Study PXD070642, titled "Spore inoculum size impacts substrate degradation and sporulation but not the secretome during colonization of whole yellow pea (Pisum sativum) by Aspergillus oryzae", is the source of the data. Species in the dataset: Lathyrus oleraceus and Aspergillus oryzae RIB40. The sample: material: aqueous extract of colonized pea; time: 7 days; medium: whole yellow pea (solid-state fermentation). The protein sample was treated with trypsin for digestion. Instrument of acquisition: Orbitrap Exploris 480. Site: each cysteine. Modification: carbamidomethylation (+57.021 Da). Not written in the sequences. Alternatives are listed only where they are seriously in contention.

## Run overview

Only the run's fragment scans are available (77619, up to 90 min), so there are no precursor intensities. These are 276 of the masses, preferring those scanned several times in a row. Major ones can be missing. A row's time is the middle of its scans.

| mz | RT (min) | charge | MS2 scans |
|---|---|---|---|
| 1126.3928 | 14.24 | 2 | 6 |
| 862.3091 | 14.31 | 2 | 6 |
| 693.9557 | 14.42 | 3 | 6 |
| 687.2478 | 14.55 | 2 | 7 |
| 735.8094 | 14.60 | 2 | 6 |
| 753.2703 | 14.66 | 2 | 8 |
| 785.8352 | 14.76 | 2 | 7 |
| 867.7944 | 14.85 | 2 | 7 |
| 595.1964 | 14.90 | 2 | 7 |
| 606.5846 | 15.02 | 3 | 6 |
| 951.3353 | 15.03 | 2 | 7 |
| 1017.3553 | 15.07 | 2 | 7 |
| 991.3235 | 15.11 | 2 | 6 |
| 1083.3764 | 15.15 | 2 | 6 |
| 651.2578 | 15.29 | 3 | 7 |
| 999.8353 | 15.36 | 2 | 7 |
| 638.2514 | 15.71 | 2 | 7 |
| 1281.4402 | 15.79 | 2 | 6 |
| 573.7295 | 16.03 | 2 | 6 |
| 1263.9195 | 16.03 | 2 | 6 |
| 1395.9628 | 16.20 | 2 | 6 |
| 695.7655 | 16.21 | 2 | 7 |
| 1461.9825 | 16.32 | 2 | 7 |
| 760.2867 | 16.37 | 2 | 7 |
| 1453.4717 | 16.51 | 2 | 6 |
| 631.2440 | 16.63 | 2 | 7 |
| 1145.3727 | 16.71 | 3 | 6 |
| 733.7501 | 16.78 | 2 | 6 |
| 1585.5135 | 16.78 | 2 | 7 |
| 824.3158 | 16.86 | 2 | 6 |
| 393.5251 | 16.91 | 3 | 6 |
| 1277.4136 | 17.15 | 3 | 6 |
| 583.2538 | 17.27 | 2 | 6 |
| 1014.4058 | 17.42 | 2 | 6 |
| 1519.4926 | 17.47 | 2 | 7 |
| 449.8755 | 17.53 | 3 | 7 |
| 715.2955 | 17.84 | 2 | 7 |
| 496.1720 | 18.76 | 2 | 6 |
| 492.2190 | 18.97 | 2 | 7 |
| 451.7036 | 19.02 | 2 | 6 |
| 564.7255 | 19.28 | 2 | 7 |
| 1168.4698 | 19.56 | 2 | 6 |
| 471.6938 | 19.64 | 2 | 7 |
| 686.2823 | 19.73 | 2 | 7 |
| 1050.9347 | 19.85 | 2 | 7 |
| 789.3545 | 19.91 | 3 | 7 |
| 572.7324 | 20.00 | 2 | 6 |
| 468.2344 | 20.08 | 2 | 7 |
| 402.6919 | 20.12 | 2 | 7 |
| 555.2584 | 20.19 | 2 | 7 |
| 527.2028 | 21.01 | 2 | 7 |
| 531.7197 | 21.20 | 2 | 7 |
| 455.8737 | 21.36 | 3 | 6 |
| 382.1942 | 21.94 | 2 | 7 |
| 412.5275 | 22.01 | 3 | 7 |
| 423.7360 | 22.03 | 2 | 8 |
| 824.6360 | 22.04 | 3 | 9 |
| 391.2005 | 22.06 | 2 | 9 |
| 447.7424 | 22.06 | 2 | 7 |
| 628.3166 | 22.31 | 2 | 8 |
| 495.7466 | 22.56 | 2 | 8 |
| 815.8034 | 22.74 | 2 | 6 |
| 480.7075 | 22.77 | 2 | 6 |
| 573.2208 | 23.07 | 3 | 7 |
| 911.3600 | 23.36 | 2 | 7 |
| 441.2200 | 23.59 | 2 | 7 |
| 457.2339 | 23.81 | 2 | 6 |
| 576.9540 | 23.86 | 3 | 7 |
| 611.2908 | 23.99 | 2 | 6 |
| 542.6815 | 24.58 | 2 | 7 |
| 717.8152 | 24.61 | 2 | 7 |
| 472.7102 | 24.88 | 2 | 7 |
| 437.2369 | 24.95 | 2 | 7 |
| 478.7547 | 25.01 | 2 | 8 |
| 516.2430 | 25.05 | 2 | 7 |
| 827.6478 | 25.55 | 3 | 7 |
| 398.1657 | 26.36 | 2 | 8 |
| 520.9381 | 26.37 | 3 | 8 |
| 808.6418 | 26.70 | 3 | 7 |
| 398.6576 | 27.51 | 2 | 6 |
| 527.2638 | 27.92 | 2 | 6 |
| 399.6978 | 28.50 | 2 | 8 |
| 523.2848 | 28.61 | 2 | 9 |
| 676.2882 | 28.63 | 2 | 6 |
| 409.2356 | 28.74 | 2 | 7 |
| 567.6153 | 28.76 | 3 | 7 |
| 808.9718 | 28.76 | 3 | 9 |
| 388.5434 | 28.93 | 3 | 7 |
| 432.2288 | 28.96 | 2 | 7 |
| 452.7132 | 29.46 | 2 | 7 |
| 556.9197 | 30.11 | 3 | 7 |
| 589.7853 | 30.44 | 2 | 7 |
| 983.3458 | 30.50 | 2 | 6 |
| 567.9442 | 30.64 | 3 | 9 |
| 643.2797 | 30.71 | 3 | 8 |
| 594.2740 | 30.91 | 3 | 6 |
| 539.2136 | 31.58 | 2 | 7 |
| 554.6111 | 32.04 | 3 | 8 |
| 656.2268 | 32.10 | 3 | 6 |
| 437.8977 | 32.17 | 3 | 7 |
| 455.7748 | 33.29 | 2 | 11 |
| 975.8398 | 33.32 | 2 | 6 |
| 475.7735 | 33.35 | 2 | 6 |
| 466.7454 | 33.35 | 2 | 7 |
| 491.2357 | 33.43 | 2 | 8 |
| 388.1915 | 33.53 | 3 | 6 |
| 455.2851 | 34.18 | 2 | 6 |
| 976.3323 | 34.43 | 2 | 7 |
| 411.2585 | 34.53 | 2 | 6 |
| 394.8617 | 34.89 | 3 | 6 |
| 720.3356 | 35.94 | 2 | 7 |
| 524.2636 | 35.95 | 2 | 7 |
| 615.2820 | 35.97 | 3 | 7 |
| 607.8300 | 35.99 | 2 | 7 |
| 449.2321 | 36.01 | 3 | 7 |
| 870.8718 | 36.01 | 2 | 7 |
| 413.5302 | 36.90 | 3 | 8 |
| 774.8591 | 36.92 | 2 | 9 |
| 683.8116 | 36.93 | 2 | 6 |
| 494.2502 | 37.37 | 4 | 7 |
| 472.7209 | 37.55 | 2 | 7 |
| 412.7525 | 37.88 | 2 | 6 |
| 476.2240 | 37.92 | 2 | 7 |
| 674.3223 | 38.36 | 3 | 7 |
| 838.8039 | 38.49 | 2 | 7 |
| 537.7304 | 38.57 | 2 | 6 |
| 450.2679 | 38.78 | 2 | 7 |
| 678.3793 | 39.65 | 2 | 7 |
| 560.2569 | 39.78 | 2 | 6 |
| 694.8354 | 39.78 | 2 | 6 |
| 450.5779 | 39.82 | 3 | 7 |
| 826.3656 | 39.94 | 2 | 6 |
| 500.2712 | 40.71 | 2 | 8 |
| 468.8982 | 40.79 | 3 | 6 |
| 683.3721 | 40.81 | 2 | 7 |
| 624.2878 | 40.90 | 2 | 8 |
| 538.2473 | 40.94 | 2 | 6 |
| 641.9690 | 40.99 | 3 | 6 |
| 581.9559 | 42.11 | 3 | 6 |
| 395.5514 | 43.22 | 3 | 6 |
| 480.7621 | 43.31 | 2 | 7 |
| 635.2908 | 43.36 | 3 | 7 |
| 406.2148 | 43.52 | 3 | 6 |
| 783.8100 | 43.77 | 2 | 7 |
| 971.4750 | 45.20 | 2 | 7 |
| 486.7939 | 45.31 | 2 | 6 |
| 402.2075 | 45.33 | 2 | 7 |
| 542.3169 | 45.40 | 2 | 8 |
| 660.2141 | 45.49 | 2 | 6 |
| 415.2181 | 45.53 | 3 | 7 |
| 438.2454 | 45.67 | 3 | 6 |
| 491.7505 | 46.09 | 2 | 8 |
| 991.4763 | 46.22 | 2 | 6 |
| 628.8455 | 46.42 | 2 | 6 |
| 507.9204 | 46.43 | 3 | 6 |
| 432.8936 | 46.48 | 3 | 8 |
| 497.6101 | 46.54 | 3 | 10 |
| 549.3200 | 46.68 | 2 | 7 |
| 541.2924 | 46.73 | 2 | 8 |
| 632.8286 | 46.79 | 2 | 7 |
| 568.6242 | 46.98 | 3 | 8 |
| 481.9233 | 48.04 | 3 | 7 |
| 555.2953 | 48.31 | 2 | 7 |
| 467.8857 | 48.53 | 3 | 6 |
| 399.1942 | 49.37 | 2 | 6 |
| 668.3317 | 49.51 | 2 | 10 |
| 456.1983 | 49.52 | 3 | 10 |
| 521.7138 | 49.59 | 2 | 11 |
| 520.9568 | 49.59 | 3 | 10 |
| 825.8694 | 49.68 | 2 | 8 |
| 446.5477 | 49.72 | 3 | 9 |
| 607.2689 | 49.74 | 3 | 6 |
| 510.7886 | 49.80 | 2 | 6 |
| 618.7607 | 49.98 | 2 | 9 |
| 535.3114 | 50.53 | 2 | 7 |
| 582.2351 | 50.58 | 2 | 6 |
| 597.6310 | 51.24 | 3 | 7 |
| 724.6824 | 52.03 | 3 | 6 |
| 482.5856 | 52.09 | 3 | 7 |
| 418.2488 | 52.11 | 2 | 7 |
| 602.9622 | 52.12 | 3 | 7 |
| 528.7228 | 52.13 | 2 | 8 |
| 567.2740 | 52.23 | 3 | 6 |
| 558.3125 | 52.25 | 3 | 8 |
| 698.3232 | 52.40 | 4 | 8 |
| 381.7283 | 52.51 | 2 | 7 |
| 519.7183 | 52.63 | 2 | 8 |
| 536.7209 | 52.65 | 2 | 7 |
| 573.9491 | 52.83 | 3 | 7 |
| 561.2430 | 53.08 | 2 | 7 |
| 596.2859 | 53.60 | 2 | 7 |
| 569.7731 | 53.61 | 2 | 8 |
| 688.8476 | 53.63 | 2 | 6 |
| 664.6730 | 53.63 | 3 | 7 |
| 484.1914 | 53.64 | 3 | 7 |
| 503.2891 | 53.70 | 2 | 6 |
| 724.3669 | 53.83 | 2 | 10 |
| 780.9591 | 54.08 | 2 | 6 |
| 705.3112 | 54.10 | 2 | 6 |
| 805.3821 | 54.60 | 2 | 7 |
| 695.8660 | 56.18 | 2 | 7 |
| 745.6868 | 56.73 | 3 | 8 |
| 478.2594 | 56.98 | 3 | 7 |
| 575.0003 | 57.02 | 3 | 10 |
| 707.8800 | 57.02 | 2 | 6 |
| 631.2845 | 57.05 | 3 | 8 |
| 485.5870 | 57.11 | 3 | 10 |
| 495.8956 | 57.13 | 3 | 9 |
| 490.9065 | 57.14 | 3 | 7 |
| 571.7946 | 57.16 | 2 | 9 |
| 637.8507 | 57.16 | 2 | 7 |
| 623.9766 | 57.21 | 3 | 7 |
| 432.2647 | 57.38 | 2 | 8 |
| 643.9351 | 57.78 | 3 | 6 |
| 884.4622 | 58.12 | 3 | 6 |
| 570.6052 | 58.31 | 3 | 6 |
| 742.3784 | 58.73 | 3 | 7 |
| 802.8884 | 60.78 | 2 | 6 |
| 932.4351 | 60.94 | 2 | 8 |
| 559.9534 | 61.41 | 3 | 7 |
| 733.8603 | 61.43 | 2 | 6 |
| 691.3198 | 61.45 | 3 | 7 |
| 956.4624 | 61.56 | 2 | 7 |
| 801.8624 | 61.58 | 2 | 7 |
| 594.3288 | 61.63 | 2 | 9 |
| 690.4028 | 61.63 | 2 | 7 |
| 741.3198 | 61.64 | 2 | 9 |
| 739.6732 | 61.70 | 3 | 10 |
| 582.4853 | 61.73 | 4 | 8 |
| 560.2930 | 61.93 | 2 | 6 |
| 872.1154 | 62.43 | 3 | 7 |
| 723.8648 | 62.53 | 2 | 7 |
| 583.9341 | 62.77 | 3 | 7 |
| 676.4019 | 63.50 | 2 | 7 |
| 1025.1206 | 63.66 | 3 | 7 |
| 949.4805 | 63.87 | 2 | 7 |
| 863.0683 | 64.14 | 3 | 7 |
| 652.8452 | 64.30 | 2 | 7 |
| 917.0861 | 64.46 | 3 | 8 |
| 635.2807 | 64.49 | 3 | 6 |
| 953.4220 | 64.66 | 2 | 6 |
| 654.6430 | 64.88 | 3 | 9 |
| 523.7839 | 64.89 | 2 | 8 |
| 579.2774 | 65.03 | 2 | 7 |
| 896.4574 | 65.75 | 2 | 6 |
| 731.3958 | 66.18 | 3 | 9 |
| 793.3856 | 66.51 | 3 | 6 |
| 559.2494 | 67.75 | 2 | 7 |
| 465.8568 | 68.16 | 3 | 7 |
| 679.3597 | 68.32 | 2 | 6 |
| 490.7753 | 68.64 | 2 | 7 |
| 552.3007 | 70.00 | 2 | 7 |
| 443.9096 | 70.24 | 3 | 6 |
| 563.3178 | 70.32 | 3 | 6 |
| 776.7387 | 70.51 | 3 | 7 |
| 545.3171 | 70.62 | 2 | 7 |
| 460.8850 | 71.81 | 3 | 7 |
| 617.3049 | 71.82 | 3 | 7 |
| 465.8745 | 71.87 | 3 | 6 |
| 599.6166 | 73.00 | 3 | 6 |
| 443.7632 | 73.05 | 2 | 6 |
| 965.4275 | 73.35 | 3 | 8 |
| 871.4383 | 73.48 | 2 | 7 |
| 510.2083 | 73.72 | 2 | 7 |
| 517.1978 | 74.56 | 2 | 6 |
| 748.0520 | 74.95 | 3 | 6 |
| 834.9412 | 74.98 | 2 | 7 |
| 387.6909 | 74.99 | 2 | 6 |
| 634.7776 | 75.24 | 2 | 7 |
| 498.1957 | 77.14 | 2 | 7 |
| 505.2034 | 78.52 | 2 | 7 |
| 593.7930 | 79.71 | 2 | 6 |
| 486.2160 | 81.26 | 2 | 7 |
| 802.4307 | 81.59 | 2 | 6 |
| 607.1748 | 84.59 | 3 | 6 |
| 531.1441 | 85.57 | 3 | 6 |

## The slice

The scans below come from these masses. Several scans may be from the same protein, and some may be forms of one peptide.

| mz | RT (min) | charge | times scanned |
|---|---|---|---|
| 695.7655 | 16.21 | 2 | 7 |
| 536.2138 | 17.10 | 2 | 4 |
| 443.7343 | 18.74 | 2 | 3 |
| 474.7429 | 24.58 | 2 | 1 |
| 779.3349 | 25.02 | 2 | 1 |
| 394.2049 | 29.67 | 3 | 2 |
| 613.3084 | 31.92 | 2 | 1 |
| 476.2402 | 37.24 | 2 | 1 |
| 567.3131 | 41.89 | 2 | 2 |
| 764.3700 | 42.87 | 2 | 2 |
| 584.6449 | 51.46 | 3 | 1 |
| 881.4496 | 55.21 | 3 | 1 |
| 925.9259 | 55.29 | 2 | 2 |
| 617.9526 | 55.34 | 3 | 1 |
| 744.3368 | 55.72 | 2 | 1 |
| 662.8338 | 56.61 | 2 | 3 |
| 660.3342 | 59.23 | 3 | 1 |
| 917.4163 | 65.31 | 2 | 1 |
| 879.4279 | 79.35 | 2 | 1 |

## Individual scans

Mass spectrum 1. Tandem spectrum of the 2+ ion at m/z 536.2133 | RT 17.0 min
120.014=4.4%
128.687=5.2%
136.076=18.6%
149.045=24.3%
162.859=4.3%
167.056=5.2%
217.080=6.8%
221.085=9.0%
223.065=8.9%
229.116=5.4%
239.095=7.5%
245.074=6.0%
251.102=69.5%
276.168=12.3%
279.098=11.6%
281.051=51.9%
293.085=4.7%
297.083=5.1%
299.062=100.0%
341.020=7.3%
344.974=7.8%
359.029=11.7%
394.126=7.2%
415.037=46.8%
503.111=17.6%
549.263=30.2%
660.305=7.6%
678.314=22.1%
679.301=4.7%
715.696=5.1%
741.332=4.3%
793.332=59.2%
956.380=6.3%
Call: no reliable match

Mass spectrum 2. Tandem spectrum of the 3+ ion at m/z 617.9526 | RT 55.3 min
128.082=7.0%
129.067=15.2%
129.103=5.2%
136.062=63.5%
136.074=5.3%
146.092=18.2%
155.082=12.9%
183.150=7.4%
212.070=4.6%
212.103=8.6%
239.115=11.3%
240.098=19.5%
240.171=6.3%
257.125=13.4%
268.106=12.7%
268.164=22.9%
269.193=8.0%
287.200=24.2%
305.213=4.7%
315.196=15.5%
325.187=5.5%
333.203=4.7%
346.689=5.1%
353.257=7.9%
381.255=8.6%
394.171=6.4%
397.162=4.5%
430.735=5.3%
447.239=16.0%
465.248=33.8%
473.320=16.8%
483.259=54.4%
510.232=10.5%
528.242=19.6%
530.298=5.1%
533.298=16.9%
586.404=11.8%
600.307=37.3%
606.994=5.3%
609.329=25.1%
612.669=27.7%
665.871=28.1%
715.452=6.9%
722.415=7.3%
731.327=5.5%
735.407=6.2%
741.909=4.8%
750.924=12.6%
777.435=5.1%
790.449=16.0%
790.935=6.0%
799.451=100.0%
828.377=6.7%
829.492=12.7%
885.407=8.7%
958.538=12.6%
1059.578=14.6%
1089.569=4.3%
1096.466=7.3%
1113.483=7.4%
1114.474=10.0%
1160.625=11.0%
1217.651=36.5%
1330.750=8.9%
Call: QGLDNPINNGPFCNYK as its M+1 isotope
Confidence in the match: 70%
Alternative assignments: QGLDNPINN(deam)GPFCNYK (10%)
A deamidated peptide is hard to tell from a heavier isotope of the unmodified one.
Ions assigned for the first candidate: 731.33 [y5] | 828.38 [y6 +P] | 885.41 [y7 +G] | 1113.48 [y9 +NN] | 528.24 [b5] | 129.10 [y1-H2O] | 1096.47 [y9-NH3] | 510.23 [b5-H2O] | 136.07 [imm Y]

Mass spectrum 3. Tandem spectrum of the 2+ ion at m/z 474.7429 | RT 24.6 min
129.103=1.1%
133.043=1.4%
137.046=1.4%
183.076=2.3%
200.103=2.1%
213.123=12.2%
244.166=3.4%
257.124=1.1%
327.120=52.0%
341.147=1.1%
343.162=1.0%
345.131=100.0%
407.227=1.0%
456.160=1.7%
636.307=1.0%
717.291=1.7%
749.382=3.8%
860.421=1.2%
Call: AQLNDYPK
Confidence in the match: 85%
Ions assigned: 244.17 [y2 +PK] | 407.23 [y3 +Y] | 636.31 [y5 +ND] | 749.38 [y6 +L] | 200.10 [b2 +AQ] | 129.10 [y1-H2O] | 860.42 [y7-NH3] | 183.08 [b2-NH3]

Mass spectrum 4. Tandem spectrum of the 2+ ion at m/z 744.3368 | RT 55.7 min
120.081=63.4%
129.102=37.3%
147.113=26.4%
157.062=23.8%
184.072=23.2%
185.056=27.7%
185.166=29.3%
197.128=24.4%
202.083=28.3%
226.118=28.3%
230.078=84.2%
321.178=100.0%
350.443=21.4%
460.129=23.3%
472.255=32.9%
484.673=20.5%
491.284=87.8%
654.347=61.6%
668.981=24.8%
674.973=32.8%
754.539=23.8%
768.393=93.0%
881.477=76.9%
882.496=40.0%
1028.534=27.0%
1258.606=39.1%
Call: NDDDFLNYGISSK
Confidence in the match: 99%
Ions assigned: 147.11 [y1 +K] | 321.18 [y3 +SS] | 491.28 [y5 +GI] | 654.35 [y6 +Y] | 768.39 [y7 +N] | 881.48 [y8 +L] | 1028.53 [y9 +F] | 1258.61 [y11 +DD] | 230.08 [b2 +ND] | 460.13 [b4 +DD] | 129.10 [y1-H2O] | 202.08 [a2] | 120.08 [imm F]

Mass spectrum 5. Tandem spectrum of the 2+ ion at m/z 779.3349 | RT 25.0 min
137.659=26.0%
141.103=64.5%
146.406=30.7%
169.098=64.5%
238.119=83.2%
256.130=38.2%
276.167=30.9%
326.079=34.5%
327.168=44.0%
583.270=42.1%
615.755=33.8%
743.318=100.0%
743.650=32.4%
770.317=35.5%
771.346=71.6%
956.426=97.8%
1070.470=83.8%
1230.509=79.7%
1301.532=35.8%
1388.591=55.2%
Call: unknown

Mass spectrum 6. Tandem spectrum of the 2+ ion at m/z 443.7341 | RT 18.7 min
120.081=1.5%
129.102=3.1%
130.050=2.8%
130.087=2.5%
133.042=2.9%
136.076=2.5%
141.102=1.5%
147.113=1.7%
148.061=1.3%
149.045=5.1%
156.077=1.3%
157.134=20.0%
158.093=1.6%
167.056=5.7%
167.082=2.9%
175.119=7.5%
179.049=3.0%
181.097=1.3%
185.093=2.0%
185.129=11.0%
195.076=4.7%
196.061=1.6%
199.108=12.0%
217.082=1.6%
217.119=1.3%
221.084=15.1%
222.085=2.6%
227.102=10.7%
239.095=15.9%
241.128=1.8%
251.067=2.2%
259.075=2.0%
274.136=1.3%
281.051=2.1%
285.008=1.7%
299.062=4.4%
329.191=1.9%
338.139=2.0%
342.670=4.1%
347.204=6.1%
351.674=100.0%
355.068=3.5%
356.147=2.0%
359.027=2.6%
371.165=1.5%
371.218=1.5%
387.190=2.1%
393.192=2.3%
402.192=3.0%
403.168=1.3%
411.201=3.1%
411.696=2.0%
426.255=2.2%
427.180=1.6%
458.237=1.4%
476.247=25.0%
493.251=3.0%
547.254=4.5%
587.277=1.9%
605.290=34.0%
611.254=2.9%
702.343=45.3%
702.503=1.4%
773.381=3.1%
Call: LAPEEATR
Confidence in the match: 95%
Ions assigned: 175.12 [y1 +R] | 347.20 [y3 +AT] | 476.25 [y4 +E] | 605.29 [y5 +E] | 702.34 [y6 +P] | 351.67 [y6²⁺] | 773.38 [y7 +A] | 387.19 [y7²⁺] | 185.13 [b2 +LA] | 158.09 [y1-NH3] | 329.19 [y3-H2O] | 458.24 [y4-H2O] | 587.28 [y5-H2O] | 342.67 [y6-H2O²⁺] | 157.13 [a2] | 199.11 [int. PE-CO] | 227.10 [int. PE] | 356.15 [int. PEE] | 427.18 [int. APEE]

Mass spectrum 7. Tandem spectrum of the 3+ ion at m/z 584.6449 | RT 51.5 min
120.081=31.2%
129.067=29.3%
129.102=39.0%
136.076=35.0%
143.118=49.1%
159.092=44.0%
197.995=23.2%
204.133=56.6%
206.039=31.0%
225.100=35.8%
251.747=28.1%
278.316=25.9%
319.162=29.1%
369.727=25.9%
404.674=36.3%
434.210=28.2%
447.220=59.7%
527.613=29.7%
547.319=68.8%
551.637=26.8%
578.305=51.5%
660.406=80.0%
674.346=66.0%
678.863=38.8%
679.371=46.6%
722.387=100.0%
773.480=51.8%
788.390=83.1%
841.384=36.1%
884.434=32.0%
Call: VAHSPSFDHLIGTTLR as its M+1 isotope
Confidence in the match: 90%
Ions assigned: 547.32 [y5] | 660.41 [y6 +I] | 773.48 [y7 +L] | 678.86 [y12²⁺] | 722.39 [y13²⁺ +S] | 527.61 [y14³⁺ +H] | 841.38 [b8] | 143.12 [a2] | 578.31 [parent-H2O³⁺] | 120.08 [imm F]

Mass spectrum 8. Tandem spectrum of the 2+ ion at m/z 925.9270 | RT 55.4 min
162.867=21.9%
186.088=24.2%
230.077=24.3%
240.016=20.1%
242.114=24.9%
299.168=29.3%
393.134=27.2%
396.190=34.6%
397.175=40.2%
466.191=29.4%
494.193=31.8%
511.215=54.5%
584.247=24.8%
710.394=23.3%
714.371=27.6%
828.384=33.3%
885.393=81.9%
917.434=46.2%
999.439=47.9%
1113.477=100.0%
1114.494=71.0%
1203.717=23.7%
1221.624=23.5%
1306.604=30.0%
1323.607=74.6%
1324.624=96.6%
Call: QGLDNPINNGPFCNYK
Confidence in the match: 99%
Ions assigned: 584.25 [y4] | 828.38 [y6 +PF] | 885.39 [y7 +G] | 999.44 [y8 +N] | 1113.48 [y9 +N] | 1323.61 [y11 +PI] | 186.09 [b2 +QG] | 299.17 [b3 +L] | 1306.60 [y11-NH3] | 396.19 [b4-H2O] | 397.18 [b4-NH3] | 511.22 [b5-NH3] | 230.08 [int. DN]

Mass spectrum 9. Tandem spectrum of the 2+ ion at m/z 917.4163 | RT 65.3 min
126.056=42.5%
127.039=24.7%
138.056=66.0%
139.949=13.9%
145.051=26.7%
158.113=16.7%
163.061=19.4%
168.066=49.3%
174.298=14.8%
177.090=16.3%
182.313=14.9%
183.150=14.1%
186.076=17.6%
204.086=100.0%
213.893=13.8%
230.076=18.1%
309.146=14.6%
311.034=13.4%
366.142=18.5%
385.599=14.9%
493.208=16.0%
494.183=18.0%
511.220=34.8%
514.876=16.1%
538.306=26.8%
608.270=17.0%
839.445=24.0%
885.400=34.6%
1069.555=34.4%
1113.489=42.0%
Call: (pyro)-QGLDNPINNGPFCNYK
Confidence in the match: 90%
Ions assigned: 885.40 [y7] | 1113.49 [y9 +NN] | 511.22 [b5] | 608.27 [b6 +P] | 493.21 [b5-H2O] | 494.18 [b5-NH3]

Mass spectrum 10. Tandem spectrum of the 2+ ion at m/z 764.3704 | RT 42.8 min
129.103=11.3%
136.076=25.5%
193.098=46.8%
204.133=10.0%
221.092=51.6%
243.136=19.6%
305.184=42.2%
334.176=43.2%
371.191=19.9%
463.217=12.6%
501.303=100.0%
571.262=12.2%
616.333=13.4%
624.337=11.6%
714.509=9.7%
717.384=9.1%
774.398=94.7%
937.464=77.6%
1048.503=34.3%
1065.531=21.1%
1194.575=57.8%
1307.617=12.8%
Call: GYIEQYGTDPVTGK
Confidence in the match: 99%
Ions assigned: 204.13 [y2 +GK] | 305.18 [y3 +T] | 501.30 [y5 +PV] | 616.33 [y6 +D] | 717.38 [y7 +T] | 774.40 [y8 +G] | 937.46 [y9 +Y] | 1065.53 [y10 +Q] | 1194.58 [y11 +E] | 221.09 [b2 +GY] | 334.18 [b3 +I] | 463.22 [b4 +E] | 129.10 [y1-H2O] | 1048.50 [y10-NH3] | 193.10 [a2] | 243.14 [int. IE] | 371.19 [int. IEQ] | 136.08 [imm Y]

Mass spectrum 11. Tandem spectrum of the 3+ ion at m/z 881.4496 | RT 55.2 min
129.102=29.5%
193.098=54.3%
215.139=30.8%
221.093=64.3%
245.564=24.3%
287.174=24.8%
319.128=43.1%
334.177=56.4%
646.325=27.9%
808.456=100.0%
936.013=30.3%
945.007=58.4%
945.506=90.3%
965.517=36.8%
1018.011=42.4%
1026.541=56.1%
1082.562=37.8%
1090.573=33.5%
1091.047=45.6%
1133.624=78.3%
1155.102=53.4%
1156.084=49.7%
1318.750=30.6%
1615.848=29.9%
Against scan 10, this peptide measures about 1114.60 Da heavier. The peaks in common include that scan's b2 and b3. Moved by the same mass: scan 10's y2 to 1318.75 (y13 here).
Call: GYIEQYGTDPVTGKPAPYSATSVLK
Confidence in the match: 90%
Ions assigned: 1133.62 [y11] | 1318.75 [y13 +GK] | 808.46 [y16²⁺ +PVT] | 945.01 [y19²⁺ +GTD] | 1026.54 [y20²⁺ +Y] | 1090.57 [y21²⁺ +Q] | 1155.10 [y22²⁺ +E] | 221.09 [b2 +GY] | 334.18 [b3 +I] | 129.10 [y1-H2O] | 215.14 [y4-NH3²⁺] | 936.01 [y19-H2O²⁺] | 193.10 [a2] | 287.17 [int. TGK] | 945.51 [y19²⁺ M+1]

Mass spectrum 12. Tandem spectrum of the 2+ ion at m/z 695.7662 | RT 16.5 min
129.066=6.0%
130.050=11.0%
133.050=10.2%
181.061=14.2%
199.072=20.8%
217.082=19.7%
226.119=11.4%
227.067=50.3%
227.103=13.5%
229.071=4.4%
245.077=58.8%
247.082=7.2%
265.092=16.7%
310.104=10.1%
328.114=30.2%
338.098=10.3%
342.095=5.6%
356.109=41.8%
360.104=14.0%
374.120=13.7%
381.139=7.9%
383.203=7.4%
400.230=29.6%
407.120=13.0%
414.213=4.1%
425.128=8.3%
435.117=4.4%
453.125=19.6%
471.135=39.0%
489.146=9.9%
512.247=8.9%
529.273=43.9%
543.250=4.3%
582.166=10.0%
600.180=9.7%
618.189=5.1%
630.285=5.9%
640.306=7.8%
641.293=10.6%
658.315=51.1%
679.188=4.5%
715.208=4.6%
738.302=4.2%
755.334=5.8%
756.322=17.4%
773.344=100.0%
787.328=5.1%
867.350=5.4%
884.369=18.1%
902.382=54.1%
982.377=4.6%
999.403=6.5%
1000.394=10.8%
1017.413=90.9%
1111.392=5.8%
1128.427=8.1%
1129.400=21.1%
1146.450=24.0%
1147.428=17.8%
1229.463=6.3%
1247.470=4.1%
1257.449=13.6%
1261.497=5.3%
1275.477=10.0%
Call: EDDTCFAASCSK
Confidence in the match: 90%
Ions assigned: 1146.45 [y10] | 1261.50 [y11 +D] | 245.08 [b2 +ED] | 360.10 [b3 +D] | 1128.43 [y10-H2O] | 227.07 [b2-H2O] | 342.10 [b3-H2O] | 217.08 [a2]

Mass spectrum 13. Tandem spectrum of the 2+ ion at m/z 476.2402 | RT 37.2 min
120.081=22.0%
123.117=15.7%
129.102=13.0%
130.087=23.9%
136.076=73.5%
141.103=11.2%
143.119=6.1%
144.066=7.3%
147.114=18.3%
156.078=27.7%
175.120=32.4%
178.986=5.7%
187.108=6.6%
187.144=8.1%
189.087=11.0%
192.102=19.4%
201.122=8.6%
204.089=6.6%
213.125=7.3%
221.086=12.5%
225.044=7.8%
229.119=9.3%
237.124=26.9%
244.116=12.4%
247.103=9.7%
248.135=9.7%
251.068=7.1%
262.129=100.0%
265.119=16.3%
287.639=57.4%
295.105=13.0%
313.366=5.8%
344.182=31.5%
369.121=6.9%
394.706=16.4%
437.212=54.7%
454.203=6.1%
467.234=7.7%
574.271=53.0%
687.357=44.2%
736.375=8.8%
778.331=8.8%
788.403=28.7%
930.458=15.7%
Call: YTLHFDR
Confidence in the match: 85%
Ions assigned: 175.12 [y1 +R] | 437.21 [y3 +FD] | 574.27 [y4 +H] | 287.64 [y4²⁺] | 687.36 [y5 +L] | 344.18 [y5²⁺] | 788.40 [y6 +T] | 394.71 [y6²⁺] | 265.12 [b2 +YT] | 247.10 [b2-H2O] | 237.12 [a2] | 467.23 [parent-H2O²⁺] | 120.08 [imm F] | 136.08 [imm Y]

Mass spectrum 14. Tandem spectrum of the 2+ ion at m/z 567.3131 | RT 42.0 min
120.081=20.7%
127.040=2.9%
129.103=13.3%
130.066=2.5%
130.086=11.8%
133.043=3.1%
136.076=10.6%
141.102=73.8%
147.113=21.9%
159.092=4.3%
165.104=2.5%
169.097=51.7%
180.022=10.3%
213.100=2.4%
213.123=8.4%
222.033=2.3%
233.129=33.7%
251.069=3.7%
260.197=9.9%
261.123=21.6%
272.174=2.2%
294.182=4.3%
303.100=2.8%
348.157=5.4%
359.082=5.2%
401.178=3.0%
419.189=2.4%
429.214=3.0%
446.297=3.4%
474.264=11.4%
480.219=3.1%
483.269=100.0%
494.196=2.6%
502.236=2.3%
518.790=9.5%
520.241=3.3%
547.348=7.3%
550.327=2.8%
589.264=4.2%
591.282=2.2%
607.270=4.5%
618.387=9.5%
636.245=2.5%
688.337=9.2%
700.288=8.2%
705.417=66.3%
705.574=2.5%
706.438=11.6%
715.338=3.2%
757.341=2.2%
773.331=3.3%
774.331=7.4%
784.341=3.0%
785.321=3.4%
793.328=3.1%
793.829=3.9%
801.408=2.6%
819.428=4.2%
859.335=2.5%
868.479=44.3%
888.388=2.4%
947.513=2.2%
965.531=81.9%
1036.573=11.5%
Call: PAPYSATSVLK
Confidence in the match: 99%
Ions assigned: 147.11 [y1 +K] | 260.20 [y2 +L] | 446.30 [y4 +SV] | 547.35 [y5 +T] | 618.39 [y6 +A] | 705.42 [y7 +S] | 868.48 [y8 +Y] | 965.53 [y9 +P] | 483.27 [y9²⁺] | 1036.57 [y10 +A] | 518.79 [y10²⁺] | 169.10 [b2 +PA] | 429.21 [b4 +PY] | 688.34 [b7 +SAT] | 129.10 [y1-H2O] | 130.09 [y1-NH3] | 947.51 [y9-H2O] | 474.26 [y9-H2O²⁺] | 141.10 [a2] | 233.13 [int. PY-CO] | 261.12 [int. PY] | 348.16 [int. PYS] | 520.24 [int. PYSAT] | 607.27 [int. PYSATS] | 136.08 [imm Y]

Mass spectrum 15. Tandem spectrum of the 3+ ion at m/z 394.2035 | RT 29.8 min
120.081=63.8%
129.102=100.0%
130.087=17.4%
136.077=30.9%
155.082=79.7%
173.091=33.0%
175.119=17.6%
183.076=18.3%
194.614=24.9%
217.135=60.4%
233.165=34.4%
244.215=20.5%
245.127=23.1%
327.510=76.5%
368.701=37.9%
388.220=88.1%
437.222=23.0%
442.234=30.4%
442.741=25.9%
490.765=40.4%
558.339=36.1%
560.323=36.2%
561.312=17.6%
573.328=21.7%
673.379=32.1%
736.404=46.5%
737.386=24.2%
Call: EAPFGYKPGSK
Confidence in the match: 90%
Ions assigned: 388.22 [y4] | 194.61 [y4²⁺] | 736.40 [y7 +GYK] | 368.70 [y7²⁺] | 442.23 [y8²⁺ +F] | 490.77 [y9²⁺ +P] | 327.51 [y9³⁺] | 129.10 [y1-H2O] | 130.09 [y1-NH3] | 183.08 [b2-H2O] | 173.09 [a2] | 155.08 [int. PG] | 217.14 [int. PF-CO] | 245.13 [int. PF] | 120.08 [imm F] | 136.08 [imm Y]

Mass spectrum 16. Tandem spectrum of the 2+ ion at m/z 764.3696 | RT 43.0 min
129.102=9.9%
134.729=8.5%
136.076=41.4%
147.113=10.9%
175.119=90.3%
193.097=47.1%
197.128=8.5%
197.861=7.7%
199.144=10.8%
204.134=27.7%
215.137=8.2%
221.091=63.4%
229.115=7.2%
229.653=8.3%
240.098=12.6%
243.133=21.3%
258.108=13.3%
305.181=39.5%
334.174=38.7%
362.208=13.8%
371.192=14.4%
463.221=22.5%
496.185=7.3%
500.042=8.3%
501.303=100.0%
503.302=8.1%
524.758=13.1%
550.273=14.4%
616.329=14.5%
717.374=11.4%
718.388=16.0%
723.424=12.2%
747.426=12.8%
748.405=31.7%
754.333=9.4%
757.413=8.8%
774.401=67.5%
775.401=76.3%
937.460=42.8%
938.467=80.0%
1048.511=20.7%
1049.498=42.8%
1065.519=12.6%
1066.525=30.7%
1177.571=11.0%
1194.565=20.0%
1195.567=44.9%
Same precursor as scan 10 and at about the same time. Recurring here: scan 10's y3, y5, y6, y7, y8, y9, y10 and y11.
Call: GYIEQYGTDPVTGK
Confidence in the match: 99%
Ions assigned: 147.11 [y1 +K] | 204.13 [y2 +G] | 305.18 [y3 +T] | 501.30 [y5 +PV] | 616.33 [y6 +D] | 717.37 [y7 +T] | 774.40 [y8 +G] | 937.46 [y9 +Y] | 1065.52 [y10 +Q] | 1194.57 [y11 +E] | 221.09 [b2 +GY] | 334.17 [b3 +I] | 463.22 [b4 +E] | 754.33 [b6 +QY] | 129.10 [y1-H2O] | 524.76 [y10-NH3²⁺] | 193.10 [a2] | 197.13 [int. PV] | 215.14 [int. IE-CO] | 240.10 [int. EQ-H2O] | 243.13 [int. IE] | 258.11 [int. EQ] | 371.19 [int. IEQ] | 136.08 [imm Y]

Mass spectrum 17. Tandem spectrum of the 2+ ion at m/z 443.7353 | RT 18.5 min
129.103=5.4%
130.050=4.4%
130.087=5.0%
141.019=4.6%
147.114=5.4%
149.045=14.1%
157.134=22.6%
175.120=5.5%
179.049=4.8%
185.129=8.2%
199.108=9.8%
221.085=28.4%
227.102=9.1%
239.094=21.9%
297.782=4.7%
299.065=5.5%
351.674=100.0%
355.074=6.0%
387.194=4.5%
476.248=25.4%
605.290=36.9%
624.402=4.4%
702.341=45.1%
The same precursor as scan 6 and at about the same time. Shared peaks include scan 6's b2, y1, y4, y5, y6, y6²⁺ and y7²⁺.
Call: LAPEEATR
Confidence in the match: 99%
Ions assigned: 175.12 [y1 +R] | 476.25 [y4 +EAT] | 605.29 [y5 +E] | 702.34 [y6 +P] | 351.67 [y6²⁺] | 387.19 [y7²⁺ +A] | 185.13 [b2 +LA] | 157.13 [a2] | 199.11 [int. PE-CO] | 227.10 [int. PE]

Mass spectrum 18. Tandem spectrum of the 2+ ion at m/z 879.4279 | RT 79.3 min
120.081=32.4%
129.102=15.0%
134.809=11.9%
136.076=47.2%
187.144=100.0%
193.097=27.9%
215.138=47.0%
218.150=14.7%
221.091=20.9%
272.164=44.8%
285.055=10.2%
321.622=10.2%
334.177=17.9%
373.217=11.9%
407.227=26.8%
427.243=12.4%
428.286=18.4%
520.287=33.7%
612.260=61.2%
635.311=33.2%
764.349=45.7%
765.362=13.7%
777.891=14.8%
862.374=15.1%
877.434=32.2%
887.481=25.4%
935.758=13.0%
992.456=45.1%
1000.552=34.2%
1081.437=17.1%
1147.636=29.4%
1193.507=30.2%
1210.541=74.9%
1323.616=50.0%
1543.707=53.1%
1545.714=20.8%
Call: TLGYLW(diox)DIEDFTPR
Confidence in the match: 90%
Ions assigned: 373.22 [y3 +TPR] | 520.29 [y4 +F] | 635.31 [y5 +D] | 764.35 [y6 +E] | 877.43 [y7 +I] | 992.46 [y8 +D] | 1210.54 [y9 +W(diox)] | 1323.62 [y10 +L] | 1543.71 [y12 +GY] | 215.14 [b2 +TL] | 272.16 [b3 +G] | 1193.51 [y9-NH3] | 187.14 [a2] | 193.10 [int. GY-CO] | 221.09 [int. GY] | 334.18 [int. LGY] | 120.08 [imm F] | 136.08 [imm Y]

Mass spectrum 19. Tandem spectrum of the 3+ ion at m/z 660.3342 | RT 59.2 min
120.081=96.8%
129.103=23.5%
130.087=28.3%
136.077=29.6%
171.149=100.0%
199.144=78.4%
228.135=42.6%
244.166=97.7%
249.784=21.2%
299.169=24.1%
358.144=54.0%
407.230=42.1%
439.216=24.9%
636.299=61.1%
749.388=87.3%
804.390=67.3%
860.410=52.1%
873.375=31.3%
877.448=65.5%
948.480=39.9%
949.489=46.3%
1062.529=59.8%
Compared with scan 3, this peptide measures about 1030.51 Da heavier. Shared peaks include that scan's y2, y3, y5 and y6.
Call: VVADQSGFLNAQLNDYPK
Confidence in the match: 99%
Ions assigned: 244.17 [y2 +PK] | 407.23 [y3 +Y] | 636.30 [y5 +ND] | 749.39 [y6 +L] | 877.45 [y7 +Q] | 948.48 [y8 +A] | 1062.53 [y9 +N] | 199.14 [b2 +VV] | 804.39 [b8] | 129.10 [y1-H2O] | 130.09 [y1-NH3] | 860.41 [y7-NH3] | 171.15 [a2] | 228.14 [int. LN] | 120.08 [imm F] | 136.08 [imm Y] | 949.49 [y8 M+1]

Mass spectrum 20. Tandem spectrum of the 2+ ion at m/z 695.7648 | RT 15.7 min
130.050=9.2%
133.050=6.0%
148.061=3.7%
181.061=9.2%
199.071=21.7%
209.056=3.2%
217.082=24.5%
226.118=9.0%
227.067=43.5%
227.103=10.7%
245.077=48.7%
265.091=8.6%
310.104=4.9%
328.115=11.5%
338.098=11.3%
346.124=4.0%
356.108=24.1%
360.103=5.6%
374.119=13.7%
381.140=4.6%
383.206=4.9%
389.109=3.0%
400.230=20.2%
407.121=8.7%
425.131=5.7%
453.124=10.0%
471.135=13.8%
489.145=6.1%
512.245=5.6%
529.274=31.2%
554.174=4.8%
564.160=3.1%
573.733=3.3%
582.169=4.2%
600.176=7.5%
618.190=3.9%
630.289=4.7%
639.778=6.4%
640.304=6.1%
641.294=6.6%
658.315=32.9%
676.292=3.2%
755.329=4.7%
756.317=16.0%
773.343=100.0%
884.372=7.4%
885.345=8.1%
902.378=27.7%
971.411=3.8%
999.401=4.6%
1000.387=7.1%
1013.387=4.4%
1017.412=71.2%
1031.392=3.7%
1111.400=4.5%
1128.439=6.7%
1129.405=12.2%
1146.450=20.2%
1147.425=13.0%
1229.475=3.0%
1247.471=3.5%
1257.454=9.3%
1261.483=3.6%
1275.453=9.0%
The same precursor as scan 12. The peaks in common include that scan's b2, b3, y10 and y11.
Call: EDDTCFAASCSK
Confidence in the match: 85%
Ions assigned: 1146.45 [y10] | 573.73 [y10²⁺] | 1261.48 [y11 +D] | 245.08 [b2 +ED] | 360.10 [b3 +D] | 1128.44 [y10-H2O] | 227.07 [b2-H2O] | 217.08 [a2]

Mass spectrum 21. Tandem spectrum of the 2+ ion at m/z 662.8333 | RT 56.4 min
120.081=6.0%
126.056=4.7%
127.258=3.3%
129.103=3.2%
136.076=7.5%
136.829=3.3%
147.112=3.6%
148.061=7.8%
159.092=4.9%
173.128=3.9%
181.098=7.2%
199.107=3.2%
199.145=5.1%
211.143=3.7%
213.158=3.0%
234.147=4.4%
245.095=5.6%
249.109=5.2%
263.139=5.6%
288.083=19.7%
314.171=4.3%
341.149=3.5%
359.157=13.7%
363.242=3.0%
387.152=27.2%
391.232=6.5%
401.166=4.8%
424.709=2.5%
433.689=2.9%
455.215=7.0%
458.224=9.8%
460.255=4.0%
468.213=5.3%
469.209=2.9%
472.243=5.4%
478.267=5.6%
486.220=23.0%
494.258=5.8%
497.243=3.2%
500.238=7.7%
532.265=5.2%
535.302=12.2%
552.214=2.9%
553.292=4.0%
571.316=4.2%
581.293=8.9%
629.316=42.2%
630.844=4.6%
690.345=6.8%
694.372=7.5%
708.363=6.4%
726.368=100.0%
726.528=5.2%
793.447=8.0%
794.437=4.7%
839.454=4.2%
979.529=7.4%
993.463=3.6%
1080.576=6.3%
Call: M(ox)PTWVISPYSK
Confidence in the match: 99%
Ions assigned: 147.11 [y1 +K] | 234.15 [y2 +S] | 494.26 [y4 +PY] | 581.29 [y5 +S] | 694.37 [y6 +I] | 793.45 [y7 +V] | 979.53 [y8 +W] | 1080.58 [y9 +T] | 245.10 [b2 +M(ox)P] | 129.10 [y1-H2O] | 181.10 [b2-CH4SO] | 726.37 [b6-H2O] | 136.08 [imm Y] | 159.09 [imm W]

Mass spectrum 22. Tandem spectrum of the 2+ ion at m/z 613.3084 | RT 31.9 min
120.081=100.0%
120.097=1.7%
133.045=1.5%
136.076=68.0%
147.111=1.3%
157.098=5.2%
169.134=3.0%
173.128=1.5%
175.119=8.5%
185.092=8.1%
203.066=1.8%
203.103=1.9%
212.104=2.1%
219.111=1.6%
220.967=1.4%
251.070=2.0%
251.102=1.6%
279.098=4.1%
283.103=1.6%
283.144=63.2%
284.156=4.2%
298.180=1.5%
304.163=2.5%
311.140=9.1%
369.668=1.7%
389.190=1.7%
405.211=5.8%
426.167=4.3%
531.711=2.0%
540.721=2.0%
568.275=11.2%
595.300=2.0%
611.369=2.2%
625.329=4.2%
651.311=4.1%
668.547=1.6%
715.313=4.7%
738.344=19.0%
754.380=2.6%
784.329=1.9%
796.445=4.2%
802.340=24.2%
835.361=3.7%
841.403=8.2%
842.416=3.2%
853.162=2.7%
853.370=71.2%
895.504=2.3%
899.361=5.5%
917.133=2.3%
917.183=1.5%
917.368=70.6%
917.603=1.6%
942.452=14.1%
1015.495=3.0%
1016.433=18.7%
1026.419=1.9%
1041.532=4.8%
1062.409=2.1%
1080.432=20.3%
Call: SPVTSEYTSVR
Confidence in the match: 70%
Ions assigned: 175.12 [y1 +R] | 625.33 [y5] | 754.38 [y6 +E] | 841.40 [y7 +S] | 942.45 [y8 +T] | 1041.53 [y9 +V] | 185.09 [b2 +SP] | 284.16 [b3 +V] | 304.16 [y5-H2O²⁺] | 157.10 [a2] | 136.08 [imm Y]

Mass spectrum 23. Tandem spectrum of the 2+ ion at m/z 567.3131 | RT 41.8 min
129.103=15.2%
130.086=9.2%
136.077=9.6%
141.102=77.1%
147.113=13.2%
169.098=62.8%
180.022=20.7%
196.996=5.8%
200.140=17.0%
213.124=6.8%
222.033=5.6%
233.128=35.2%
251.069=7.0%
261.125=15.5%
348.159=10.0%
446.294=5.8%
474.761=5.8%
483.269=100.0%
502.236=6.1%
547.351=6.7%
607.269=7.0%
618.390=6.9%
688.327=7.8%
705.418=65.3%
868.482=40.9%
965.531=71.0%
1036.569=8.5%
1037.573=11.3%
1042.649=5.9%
The same precursor as scan 14 and at about the same time. Recurring here: that scan's y4, y5, y6, y7, y8, y9, y9²⁺ and y10.
Call: PAPYSATSVLK
Confidence in the match: 99%
Ions assigned: 147.11 [y1 +K] | 446.29 [y4 +SVL] | 547.35 [y5 +T] | 618.39 [y6 +A] | 705.42 [y7 +S] | 868.48 [y8 +Y] | 965.53 [y9 +P] | 483.27 [y9²⁺] | 1036.57 [y10 +A] | 169.10 [b2 +PA] | 688.33 [b7] | 129.10 [y1-H2O] | 130.09 [y1-NH3] | 474.76 [y9-NH3²⁺] | 141.10 [a2] | 233.13 [int. PY-CO] | 261.13 [int. PY] | 348.16 [int. PYS] | 136.08 [imm Y]

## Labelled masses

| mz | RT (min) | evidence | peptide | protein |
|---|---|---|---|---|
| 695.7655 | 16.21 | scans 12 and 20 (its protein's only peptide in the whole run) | EDDTCFAASCSK | Uncharacterized protein (A0A9D5B001) (rests on one peptide) |
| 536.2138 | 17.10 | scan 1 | unlabelled | - |
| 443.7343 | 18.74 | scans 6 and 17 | LAPEEATR | DNA, SC012 (Q2UDQ1) |
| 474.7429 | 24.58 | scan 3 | AQLNDYPK | DNA, SC012 (Q2UDQ1) |
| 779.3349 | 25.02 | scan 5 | unlabelled | - |
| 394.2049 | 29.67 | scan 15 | EAPFGYKPGSK | DNA, SC012 (Q2UDQ1) |
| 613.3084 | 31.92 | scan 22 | SPVTSEYTSVR (uncertain) | DNA, SC012 (Q2UDQ1), if the peptide is right |
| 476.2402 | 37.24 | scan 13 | YTLHFDR | DNA, SC012 (Q2UDQ1) |
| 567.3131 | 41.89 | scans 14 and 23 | PAPYSATSVLK | DNA, SC012 (Q2UDQ1) |
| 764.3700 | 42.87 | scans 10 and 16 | GYIEQYGTDPVTGK | DNA, SC012 (Q2UDQ1) |
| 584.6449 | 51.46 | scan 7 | VAHSPSFDHLIGTTLR as its M+1 isotope | DNA, SC012 (Q2UDQ1) |
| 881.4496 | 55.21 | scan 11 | GYIEQYGTDPVTGKPAPYSATSVLK | DNA, SC012 (Q2UDQ1) |
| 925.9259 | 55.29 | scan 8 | QGLDNPINNGPFCNYK | DNA, SC012 (Q2UDQ1) |
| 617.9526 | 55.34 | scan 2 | QGLDNPINNGPFCNYK as its M+1 isotope (uncertain) | DNA, SC012 (Q2UDQ1), if the peptide is right |
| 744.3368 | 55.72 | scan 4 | NDDDFLNYGISSK | DNA, SC012 (Q2UDQ1) |
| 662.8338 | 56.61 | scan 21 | M(ox)PTWVISPYSK | DNA, SC012 (Q2UDQ1) |
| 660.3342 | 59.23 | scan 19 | VVADQSGFLNAQLNDYPK | DNA, SC012 (Q2UDQ1) |
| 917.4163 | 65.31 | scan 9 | (pyro)-QGLDNPINNGPFCNYK | DNA, SC012 (Q2UDQ1) |
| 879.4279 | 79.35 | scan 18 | TLGYLW(diox)DIEDFTPR | DNA, SC012 (Q2UDQ1) |

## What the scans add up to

- Scans 3, 4, 6, 7, 8, 9, 10, 11, 13, 14, 15, 16, 17, 18, 19, 21 and 23: 13 peptides of DNA, SC012 (AO090012000083, Q2UDQ1). These scans cover residues 31-41, 87-102, 153-178, 231-243, 385-391, 396-406 and 408-462 of its 477 residues. Scans 2 and 22 may belong here too.